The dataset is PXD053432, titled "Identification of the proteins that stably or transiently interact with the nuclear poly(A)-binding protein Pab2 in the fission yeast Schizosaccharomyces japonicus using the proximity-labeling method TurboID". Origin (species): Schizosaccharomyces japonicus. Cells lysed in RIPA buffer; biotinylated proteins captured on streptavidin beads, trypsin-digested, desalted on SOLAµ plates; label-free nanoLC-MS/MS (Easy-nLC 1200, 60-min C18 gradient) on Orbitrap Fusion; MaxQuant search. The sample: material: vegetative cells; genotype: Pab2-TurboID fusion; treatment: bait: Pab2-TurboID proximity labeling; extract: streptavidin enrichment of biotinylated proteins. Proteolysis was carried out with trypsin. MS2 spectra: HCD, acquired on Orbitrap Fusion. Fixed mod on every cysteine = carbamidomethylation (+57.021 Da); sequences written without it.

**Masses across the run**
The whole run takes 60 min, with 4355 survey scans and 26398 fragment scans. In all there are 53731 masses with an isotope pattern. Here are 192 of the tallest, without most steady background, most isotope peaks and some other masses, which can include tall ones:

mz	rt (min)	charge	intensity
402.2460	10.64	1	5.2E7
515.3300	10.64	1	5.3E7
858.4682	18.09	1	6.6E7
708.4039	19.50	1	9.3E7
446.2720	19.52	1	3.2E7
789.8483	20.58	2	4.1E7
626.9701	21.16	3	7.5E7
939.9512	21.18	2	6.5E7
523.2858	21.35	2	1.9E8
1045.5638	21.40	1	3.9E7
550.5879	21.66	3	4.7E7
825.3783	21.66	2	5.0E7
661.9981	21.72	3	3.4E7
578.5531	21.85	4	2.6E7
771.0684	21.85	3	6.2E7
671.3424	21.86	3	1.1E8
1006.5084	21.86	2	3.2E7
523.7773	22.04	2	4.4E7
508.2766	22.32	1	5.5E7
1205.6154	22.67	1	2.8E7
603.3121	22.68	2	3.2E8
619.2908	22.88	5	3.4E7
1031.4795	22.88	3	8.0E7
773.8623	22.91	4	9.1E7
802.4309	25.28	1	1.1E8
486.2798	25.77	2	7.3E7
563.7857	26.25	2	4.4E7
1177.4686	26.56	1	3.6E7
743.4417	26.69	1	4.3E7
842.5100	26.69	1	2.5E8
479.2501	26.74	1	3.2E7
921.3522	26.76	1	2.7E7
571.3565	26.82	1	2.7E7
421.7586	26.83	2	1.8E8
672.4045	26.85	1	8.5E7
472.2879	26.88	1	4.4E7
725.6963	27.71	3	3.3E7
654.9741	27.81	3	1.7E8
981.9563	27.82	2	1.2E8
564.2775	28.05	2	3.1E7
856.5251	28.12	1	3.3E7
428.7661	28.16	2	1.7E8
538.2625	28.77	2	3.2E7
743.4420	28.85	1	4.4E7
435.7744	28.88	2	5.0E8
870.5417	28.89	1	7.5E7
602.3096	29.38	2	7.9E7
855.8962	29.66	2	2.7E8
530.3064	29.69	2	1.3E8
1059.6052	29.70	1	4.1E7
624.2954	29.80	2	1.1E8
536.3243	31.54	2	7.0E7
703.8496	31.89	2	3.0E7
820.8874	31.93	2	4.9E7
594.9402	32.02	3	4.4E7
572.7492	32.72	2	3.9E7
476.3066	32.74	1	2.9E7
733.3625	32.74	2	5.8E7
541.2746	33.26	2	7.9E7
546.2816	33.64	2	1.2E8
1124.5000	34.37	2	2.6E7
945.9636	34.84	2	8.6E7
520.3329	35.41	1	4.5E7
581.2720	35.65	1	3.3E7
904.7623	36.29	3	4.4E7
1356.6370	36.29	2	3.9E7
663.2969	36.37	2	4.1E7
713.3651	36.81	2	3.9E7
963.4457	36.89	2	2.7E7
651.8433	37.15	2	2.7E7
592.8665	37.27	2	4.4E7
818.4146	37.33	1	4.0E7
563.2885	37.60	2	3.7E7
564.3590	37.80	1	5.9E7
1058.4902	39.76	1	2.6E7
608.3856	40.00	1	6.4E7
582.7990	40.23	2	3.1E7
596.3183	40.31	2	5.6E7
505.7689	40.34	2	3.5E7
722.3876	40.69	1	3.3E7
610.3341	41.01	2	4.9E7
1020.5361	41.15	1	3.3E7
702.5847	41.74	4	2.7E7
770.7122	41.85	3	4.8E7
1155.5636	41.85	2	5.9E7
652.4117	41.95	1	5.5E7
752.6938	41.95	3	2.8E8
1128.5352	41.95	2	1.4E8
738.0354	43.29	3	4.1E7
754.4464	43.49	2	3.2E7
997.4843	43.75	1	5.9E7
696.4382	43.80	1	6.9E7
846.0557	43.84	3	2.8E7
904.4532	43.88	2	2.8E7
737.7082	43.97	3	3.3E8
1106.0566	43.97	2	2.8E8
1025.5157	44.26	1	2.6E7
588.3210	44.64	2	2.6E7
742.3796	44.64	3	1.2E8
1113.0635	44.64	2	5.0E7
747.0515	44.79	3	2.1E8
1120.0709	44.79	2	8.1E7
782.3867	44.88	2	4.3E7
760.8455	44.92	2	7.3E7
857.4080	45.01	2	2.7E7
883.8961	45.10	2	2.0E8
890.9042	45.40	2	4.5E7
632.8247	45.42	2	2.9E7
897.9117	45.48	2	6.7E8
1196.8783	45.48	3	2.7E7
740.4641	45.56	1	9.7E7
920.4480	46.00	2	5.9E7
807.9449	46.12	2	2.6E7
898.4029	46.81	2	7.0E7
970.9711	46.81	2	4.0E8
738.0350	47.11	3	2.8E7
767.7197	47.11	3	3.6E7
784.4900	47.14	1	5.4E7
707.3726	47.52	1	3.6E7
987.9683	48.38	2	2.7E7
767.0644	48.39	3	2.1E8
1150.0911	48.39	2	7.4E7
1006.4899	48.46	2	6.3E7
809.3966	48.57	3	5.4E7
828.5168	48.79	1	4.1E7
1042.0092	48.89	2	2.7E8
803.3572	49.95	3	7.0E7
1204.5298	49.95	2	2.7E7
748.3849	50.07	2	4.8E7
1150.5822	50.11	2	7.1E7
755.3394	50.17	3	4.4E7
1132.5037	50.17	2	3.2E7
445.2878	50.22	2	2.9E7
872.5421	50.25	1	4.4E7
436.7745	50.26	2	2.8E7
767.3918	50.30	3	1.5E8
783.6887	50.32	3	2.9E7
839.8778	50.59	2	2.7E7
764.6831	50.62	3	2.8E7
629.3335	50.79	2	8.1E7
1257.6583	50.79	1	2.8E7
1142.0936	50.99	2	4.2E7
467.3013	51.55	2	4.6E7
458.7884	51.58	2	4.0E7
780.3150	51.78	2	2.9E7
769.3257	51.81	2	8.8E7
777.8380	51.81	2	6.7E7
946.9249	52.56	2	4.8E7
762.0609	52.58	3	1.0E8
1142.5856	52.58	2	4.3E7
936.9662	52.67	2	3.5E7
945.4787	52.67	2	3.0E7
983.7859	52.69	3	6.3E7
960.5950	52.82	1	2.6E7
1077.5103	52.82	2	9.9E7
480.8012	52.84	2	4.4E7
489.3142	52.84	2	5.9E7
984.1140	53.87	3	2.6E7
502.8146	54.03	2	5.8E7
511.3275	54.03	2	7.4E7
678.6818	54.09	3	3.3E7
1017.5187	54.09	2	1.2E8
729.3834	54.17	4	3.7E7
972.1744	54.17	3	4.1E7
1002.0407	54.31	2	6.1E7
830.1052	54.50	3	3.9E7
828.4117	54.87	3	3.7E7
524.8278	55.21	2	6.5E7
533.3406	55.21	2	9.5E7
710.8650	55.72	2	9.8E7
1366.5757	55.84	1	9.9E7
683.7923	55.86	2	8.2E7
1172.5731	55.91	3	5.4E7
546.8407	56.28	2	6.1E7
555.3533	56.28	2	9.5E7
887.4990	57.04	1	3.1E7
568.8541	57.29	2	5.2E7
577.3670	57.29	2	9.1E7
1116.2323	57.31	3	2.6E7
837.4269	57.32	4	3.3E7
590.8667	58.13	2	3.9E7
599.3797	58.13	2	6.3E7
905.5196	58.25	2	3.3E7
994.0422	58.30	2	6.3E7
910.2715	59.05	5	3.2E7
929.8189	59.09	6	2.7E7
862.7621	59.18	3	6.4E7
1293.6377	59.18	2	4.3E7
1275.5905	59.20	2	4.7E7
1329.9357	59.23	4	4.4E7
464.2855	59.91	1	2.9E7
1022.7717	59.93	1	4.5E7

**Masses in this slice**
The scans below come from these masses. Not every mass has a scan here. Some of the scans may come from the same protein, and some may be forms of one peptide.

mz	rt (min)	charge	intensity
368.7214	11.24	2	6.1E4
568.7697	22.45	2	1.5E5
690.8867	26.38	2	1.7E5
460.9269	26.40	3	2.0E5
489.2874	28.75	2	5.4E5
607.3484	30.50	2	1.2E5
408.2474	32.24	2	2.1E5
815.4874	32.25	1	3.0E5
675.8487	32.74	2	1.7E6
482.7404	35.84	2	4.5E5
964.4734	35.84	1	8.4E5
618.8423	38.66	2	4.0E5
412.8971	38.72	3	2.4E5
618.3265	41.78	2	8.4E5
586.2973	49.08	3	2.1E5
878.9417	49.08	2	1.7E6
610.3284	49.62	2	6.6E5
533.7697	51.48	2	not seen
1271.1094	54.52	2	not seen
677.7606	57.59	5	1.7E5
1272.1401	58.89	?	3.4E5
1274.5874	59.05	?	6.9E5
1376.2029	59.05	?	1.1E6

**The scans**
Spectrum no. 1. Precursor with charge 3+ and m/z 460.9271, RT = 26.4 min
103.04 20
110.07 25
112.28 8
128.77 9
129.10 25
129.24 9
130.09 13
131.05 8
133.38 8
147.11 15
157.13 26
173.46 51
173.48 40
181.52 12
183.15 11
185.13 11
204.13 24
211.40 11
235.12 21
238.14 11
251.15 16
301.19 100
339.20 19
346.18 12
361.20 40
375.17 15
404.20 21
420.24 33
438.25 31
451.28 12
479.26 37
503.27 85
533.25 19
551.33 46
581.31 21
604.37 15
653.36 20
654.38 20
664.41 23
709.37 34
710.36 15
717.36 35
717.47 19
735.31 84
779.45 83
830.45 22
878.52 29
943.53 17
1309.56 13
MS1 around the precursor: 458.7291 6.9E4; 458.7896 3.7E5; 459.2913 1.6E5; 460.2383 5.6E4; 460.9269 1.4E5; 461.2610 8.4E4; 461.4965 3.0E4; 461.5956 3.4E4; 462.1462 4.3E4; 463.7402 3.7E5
What each peak is: 147.11 y1 +K | 204.13 y2 +G | 301.19 y3 +P | 438.25 y4 +H | 551.33 y5 +L | 664.41 y6 +I | 779.45 y7 +D | 878.52 y8 +V | 404.20 b3 +KQM[Oxidation] | 503.27 b4 +V | 717.36 b6 +VD | 830.45 b7 +I | 943.53 b8 +L | 129.10 y1-H2O | 130.09 y1-NH3 | 420.24 y4-H2O | 653.36 b6-CH4SO | 235.12 internal HP | 251.15 internal LH | 375.17 internal QM[Oxidation]V | 479.26 internal DILH | 110.07 imm. H
First choice: KQM[Oxidation]VVDILHPGK
Estimated confidence: very strong
Close rivals: -

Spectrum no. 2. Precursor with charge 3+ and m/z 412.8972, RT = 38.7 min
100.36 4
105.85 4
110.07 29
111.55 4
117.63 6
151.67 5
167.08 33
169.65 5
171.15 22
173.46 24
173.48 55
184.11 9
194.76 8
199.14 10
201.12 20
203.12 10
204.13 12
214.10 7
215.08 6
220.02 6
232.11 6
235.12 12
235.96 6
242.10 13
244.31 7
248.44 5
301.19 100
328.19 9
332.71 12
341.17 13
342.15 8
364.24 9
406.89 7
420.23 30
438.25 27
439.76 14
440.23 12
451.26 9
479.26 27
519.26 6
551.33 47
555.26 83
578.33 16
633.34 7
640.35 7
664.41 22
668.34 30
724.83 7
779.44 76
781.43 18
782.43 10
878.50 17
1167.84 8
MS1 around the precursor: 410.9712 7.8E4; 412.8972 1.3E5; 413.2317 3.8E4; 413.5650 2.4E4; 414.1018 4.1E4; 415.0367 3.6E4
Against scan 1, the neutral mass is about 144.09 Da lighter. Shared peaks include scan 1's y2, y3, y4, y5, y6, y7 and y8.
What each peak is: 204.13 y2 +GK | 301.19 y3 +P | 438.25 y4 +H | 551.33 y5 +L | 664.41 y6 +I | 332.71 y6 2+ | 779.44 y7 +D | 878.50 y8 +V | 439.76 y8 2+ | 420.23 y4-H2O | 242.10 b2-H2O | 341.17 b3-H2O | 342.15 b3-NH3 | 440.23 b4-H2O | 555.26 b5-H2O | 668.34 b6-H2O | 781.43 b7-H2O | 232.11 a2 | 406.89 p-H2O 3+ | 171.15 internal VV-CO | 199.14 internal VV | 235.12 internal HP | 328.19 internal VDI | 364.24 internal ILH | 479.26 internal DILH | 110.07 imm. H
First choice: QMVVDILHPGK
Estimated confidence: very strong
Close rivals: -

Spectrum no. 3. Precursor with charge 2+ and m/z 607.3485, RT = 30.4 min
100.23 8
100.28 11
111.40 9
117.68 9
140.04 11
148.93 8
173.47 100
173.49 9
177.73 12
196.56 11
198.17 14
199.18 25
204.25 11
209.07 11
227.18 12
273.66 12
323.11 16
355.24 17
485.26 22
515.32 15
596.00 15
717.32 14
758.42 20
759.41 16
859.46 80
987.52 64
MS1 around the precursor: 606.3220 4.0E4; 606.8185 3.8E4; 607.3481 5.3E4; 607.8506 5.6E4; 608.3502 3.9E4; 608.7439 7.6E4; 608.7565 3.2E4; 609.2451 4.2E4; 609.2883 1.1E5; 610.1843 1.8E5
What each peak is: 758.42 y6 | 859.46 y7 +T | 987.52 y8 +Q | 227.18 b2 +IL | 355.24 b3 +Q | 485.26 y8-H2O 2+ | 199.18 a2
First choice: ILQTENLQVR
Estimated confidence: strong
Close rivals: -

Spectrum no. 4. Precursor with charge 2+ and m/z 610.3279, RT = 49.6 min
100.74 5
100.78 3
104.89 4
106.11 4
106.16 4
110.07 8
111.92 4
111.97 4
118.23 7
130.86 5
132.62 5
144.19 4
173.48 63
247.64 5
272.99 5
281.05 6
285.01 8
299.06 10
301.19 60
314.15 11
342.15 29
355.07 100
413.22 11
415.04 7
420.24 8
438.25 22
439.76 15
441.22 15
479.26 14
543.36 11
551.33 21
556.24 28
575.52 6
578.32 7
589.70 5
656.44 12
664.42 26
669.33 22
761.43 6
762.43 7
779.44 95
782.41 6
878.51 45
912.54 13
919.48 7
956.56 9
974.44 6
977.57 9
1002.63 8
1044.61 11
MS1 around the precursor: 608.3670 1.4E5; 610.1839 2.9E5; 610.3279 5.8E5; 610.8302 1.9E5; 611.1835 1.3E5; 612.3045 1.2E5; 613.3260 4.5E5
Compared with scan 2, this peptide measures about 17.03 Da lighter. Shared peaks include that scan's y3, y4, y5, y6, y7, y8 and y8 2+.
What each peak is: 301.19 y3 +PGK | 438.25 y4 +H | 551.33 y5 +L | 664.42 y6 +I | 779.44 y7 +D | 878.51 y8 +V | 439.76 y8 2+ | 342.15 b3 +[Gln->pyro-Glu]-QMV | 441.22 b4 +V | 556.24 b5 +D | 669.33 b6 +I | 782.41 b7 +L | 919.48 b8 +H | 420.24 y4-H2O | 761.43 y7-H2O | 314.15 a3 | 413.22 a4 | 479.26 internal DILH | 110.07 imm. H
First choice: [Gln->pyro-Glu]-QMVVDILHPGK
Estimated confidence: very strong
Close rivals: -

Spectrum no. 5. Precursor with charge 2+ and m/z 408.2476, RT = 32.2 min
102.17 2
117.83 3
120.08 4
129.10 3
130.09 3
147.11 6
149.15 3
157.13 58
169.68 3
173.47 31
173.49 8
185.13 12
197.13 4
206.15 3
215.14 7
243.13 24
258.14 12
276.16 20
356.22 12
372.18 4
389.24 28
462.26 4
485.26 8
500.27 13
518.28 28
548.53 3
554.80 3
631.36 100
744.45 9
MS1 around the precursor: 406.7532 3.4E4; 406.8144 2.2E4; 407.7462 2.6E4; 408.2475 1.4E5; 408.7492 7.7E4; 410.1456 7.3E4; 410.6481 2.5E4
What each peak is: 147.11 y1 +K | 276.16 y2 +E | 389.24 y3 +I | 243.13 b2 +IE | 356.22 b3 +L | 129.10 y1-H2O | 130.09 y1-NH3 | 258.14 y2-H2O | 215.14 a2
First choice: IELAIEK
Estimated confidence: strong
Close rivals: -

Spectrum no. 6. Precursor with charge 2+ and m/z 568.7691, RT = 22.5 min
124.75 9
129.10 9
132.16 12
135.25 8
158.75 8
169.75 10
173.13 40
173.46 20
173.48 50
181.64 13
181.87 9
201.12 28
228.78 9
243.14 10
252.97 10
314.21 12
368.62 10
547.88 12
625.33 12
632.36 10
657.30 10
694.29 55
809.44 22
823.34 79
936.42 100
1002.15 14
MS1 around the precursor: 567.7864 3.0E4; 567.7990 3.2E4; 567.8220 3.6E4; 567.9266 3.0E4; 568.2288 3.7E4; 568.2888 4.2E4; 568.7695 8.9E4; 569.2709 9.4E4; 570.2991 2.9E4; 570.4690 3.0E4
What each peak is: 694.29 y6 | 823.34 y7 +E | 936.42 y8 +L | 201.12 b2 +SL | 314.21 b3 +L | 129.10 y1-H2O | 173.13 a2 | 243.14 internal LE
First choice: SLLESEDTDK
Estimated confidence: strong
Close rivals: -

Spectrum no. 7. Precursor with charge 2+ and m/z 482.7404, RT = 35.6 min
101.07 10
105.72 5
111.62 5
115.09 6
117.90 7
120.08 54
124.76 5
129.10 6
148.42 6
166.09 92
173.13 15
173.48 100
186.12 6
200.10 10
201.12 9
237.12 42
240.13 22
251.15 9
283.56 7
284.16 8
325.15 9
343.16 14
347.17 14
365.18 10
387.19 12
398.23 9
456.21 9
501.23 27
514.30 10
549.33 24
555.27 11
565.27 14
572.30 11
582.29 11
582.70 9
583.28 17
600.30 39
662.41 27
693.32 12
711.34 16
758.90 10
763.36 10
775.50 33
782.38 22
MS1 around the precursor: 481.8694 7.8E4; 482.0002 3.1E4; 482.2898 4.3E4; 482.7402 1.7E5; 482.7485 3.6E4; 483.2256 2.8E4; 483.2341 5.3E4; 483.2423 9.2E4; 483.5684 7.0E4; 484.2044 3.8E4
What each peak is: 166.09 y1 +F | 237.12 y2 +A | 365.18 y3 +Q | 387.19 b4 | 501.23 b5 +N | 600.30 b6 +V | 347.17 y3-H2O | 240.13 b3-H2O | 582.29 b6-H2O | 583.28 b6-NH3 | 711.34 b7-NH3 | 572.30 a6 | 200.10 internal QA | 325.15 internal VEN-H2O | 343.16 internal VEN | 101.07 imm. Q | 120.08 imm. F
First choice: ASVENVQAF
Estimated confidence: very strong
Close rivals: -

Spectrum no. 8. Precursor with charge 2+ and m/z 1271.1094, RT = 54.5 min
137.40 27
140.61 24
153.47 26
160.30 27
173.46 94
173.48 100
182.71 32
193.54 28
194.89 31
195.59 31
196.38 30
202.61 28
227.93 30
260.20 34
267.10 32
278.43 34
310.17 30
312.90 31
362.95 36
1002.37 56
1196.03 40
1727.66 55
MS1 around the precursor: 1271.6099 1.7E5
What each peak is: no assignments
First choice: unidentified

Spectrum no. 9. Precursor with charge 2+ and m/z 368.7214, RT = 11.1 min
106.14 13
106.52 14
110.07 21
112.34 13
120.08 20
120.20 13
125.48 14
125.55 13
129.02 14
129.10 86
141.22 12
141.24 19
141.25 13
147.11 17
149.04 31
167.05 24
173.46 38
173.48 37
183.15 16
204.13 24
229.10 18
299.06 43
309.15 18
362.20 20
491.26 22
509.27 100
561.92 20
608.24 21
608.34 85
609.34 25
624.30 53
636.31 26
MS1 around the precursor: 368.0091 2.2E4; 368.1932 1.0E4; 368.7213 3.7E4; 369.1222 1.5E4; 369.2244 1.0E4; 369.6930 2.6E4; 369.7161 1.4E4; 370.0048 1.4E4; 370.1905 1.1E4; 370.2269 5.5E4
What each peak is: 147.11 y1 +K | 204.13 y2 +G | 362.20 y4 +GT | 509.27 y5 +F | 608.34 y6 +V | 129.10 y1-H2O | 491.26 y5-H2O | 120.08 imm. F
First choice: KVFGTGK
Estimated confidence: very strong
Close rivals: -

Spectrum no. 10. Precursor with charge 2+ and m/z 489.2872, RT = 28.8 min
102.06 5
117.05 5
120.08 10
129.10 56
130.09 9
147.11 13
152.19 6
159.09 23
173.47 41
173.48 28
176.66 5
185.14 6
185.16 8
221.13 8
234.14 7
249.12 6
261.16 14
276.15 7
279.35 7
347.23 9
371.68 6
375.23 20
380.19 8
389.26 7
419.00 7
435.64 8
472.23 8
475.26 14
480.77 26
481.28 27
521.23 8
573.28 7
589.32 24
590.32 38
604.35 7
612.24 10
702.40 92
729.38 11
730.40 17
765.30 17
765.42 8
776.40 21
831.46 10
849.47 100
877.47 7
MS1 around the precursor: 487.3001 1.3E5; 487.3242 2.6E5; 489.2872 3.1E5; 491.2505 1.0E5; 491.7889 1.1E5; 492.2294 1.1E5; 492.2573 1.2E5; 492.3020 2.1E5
What each peak is: 147.11 y1 +K | 276.15 y2 +E | 375.23 y3 +V | 589.32 y5 +VD | 702.40 y6 +L | 849.47 y7 +F | 389.26 b3 +KFL | 831.46 b7 | 129.10 y1-H2O | 130.09 y1-NH3 | 480.77 p-NH3 2+ | 261.16 internal FL | 475.26 internal FLVD | 102.06 imm. E | 120.08 imm. F | 481.28 p-NH3 2+ isotope
First choice: KFLVDVEK
Estimated confidence: very strong
Close rivals: -

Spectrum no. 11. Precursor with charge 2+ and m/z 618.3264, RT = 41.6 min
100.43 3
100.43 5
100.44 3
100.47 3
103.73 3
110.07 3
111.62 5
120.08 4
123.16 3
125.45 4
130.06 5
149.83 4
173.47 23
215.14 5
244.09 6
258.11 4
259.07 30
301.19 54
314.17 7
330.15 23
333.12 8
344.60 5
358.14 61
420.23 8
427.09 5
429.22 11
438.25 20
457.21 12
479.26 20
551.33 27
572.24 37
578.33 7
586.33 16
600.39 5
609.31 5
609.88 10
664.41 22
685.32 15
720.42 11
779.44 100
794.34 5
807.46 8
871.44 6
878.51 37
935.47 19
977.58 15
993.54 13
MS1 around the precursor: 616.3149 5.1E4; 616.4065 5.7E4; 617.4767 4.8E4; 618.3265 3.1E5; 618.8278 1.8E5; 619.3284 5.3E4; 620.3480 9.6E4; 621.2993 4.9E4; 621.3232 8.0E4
Compared with scan 4, the neutral mass is about 16.00 Da heavier. Shared peaks include scan 4's y3, y4, y5, y6, y7 and y8. Moved by the same mass: scan 4's b3 to 358.14, b4 to 457.21, b5 to 572.24, b6 to 685.32, b8 to 935.47.
What each peak is: 301.19 y3 +PGK | 438.25 y4 +H | 551.33 y5 +L | 664.41 y6 +I | 779.44 y7 +D | 878.51 y8 +V | 977.58 y9 +V | 259.07 b2 +[Gln->pyro-Glu]-QM[Oxidation] | 358.14 b3 +V | 457.21 b4 +V | 572.24 b5 +D | 685.32 b6 +I | 935.47 b8 +LH | 420.23 y4-H2O | 330.15 a3 | 429.22 a4 | 586.33 p-CH4SO 2+ | 314.17 internal VVD | 479.26 internal DILH | 110.07 imm. H
First choice: [Gln->pyro-Glu]-QM[Oxidation]VVDILHPGK
Estimated confidence: very strong
Close rivals: -

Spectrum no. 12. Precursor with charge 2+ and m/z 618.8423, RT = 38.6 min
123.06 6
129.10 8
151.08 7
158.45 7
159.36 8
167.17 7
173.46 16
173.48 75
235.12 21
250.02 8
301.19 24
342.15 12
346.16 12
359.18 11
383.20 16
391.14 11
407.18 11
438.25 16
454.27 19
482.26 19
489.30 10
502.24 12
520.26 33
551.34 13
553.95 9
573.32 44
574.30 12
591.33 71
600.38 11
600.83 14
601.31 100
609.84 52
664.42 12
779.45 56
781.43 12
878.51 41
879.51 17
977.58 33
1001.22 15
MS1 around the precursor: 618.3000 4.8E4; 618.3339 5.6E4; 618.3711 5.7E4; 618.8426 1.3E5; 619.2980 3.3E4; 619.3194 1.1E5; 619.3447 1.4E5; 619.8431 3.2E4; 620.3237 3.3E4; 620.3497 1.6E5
The same neutral mass as scan 2, in a different charge state and at about the same time. The peaks in common include that scan's y3, y4, y5, y6, y7 and y8.
What each peak is: 301.19 y3 +PGK | 438.25 y4 +H | 551.34 y5 +L | 664.42 y6 +I | 779.45 y7 +D | 878.51 y8 +V | 977.58 y9 +V | 489.30 y9 2+ | 359.18 b3 +QMV | 129.10 y1-H2O | 342.15 b3-NH3 | 781.43 b7-H2O | 609.84 p-H2O 2+
First choice: QMVVDILHPGK
Estimated confidence: very strong
Close rivals: -

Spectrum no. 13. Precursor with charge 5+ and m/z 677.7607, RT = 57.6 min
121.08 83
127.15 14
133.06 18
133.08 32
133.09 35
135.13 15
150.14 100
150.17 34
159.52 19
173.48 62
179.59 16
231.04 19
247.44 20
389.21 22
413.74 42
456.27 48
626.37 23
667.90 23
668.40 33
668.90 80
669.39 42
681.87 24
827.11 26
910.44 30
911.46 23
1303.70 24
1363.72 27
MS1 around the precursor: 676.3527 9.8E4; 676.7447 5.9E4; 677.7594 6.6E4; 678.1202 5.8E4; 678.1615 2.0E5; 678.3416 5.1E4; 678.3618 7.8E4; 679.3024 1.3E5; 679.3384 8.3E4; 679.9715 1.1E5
What each peak is: no assignments
First choice: unknown

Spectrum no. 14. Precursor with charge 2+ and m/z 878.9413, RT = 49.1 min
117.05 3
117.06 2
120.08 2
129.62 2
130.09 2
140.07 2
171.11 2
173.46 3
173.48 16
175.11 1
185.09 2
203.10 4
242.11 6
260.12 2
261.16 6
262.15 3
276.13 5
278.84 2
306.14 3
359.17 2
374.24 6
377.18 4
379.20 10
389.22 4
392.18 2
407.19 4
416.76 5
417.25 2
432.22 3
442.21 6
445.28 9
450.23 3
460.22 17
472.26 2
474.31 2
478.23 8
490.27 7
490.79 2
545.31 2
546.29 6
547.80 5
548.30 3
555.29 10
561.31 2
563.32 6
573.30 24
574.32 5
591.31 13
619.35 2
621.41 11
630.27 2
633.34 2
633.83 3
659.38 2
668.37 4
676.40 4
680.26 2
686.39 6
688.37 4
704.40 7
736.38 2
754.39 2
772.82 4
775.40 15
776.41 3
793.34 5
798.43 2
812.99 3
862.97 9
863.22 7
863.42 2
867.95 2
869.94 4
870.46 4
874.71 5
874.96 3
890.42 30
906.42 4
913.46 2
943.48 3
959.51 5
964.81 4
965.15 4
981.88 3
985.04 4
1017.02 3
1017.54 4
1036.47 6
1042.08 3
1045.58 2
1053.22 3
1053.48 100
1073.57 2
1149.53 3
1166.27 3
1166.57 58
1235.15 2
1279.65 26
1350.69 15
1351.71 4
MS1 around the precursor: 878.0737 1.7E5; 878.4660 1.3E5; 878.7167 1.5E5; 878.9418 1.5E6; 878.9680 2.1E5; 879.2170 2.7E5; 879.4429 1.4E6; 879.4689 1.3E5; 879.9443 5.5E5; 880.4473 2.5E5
What each peak is: 261.16 y2 +NK | 374.24 y3 +L | 445.28 y4 +A | 574.32 y5 +E | 688.37 y6 +N | 775.40 y7 +S | 890.42 y8 +D | 1053.48 y9 +Y | 1166.57 y10 +I | 1279.65 y11 +L | 1350.69 y12 +A | 203.10 b2 +TT | 260.12 b3 +G | 407.19 b4 +F | 478.23 b5 +A | 591.31 b6 +L | 704.40 b7 +I | 130.09 y1-NH3 | 1036.47 y9-NH3 | 185.09 b2-H2O | 242.11 b3-H2O | 460.22 b5-H2O | 573.30 b6-H2O | 686.39 b7-H2O | 175.11 a2 | 379.20 a4 | 450.23 a5 | 563.32 a6 | 676.40 a7 | 869.94 p-H2O 2+ | 276.13 internal GFA | 306.14 internal TGF | 377.18 internal TGFA | 389.22 internal GFAL | 392.18 internal IYD | 120.08 imm. F
First choice: TTGFALIYDSNEALNK
Estimated confidence: very strong
Close rivals: -

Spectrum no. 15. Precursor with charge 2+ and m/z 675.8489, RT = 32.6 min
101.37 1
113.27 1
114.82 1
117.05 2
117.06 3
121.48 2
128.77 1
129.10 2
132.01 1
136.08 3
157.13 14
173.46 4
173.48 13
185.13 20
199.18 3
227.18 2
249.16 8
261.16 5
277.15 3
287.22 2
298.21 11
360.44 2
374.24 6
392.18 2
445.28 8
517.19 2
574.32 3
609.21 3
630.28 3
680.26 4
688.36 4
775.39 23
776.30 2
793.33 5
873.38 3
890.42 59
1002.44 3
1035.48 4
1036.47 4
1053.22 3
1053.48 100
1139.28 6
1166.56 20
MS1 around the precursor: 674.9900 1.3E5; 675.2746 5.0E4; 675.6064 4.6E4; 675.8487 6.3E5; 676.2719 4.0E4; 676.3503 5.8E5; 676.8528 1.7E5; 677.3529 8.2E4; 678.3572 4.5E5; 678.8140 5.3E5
Relative to scan 14, the neutral mass is about 406.18 Da lighter. Shared peaks include that scan's y2, y3, y4, y6, y7, y8, y9 and y10. Shifted by that mass: that scan's b6 to 185.13 (b2 here), b7 to 298.21 (b3 here).
What each peak is: 261.16 y2 +NK | 374.24 y3 +L | 445.28 y4 +A | 688.36 y6 +NE | 775.39 y7 +S | 890.42 y8 +D | 1053.48 y9 +Y | 1166.56 y10 +I | 185.13 b2 +AL | 298.21 b3 +I | 129.10 y1-H2O | 1035.48 y9-H2O | 157.13 a2 | 199.18 internal LI-CO | 227.18 internal LI | 249.16 internal IY-CO | 277.15 internal IY | 392.18 internal IYD | 136.08 imm. Y | 1036.47 y9-H2O isotope
First choice: ALIYDSNEALNK
Estimated confidence: very strong
Close rivals: -

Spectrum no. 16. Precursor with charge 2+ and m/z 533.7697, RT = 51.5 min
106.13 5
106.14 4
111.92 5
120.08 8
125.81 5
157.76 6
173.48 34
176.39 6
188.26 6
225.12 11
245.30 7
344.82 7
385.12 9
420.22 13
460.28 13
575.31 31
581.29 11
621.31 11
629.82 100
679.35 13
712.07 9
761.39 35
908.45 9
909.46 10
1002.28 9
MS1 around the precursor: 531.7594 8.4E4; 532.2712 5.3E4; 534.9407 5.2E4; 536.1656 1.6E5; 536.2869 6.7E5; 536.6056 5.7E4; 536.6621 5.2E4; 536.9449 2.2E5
What each peak is: 460.28 y4 | 575.31 y5 +D | 761.39 y6 +W | 908.45 y7 +F | 120.08 imm. F
First choice: GTFWDALTR
Estimated confidence: very strong
Close rivals: -

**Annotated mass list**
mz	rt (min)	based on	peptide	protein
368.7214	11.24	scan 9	KVFGTGK	rps24b
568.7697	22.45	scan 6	SLLESEDTDK	ntp1
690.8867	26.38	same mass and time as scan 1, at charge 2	KQM[Oxidation]VVDILHPGK	rps24b
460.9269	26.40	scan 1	KQM[Oxidation]VVDILHPGK	rps24b
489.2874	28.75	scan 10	KFLVDVEK	ntp1
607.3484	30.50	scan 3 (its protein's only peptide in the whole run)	ILQTENLQVR	nat10 (rests on one peptide)
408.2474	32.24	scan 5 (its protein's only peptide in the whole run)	IELAIEK	ptl1 (rests on one peptide)
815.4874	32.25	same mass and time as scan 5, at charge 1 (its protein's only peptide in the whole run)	IELAIEK	ptl1 (rests on one peptide)
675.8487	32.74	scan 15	ALIYDSNEALNK	rps24b
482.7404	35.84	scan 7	ASVENVQAF	rps24b
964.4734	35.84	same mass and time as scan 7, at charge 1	ASVENVQAF	rps24b
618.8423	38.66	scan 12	QMVVDILHPGK	rps24b
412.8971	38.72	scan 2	QMVVDILHPGK	rps24b
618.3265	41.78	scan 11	[Gln->pyro-Glu]-QM[Oxidation]VVDILHPGK	rps24b
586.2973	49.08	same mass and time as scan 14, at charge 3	TTGFALIYDSNEALNK	rps24b
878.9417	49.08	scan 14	TTGFALIYDSNEALNK	rps24b
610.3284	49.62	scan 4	[Gln->pyro-Glu]-QMVVDILHPGK	rps24b
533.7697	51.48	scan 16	GTFWDALTR	ntp1
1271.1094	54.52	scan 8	not assigned	-
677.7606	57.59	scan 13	not assigned	-
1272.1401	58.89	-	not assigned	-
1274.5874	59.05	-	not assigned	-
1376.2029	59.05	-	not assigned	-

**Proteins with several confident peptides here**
- Scans 1, 2, 4, 7, 9, 11, 12, 14 and 15: 6 peptides of 40S ribosomal protein S24 (rps24b, B6JVQ3). These scans cover residues 21-32, 50-58, 69-84 and 117-123 of its 132 residues.
- Scans 6, 10 and 16: 3 peptides of Trehalase (ntp1, B6K7Y6). These scans cover residues 82-89, 93-102 and 176-184 of its 737 residues.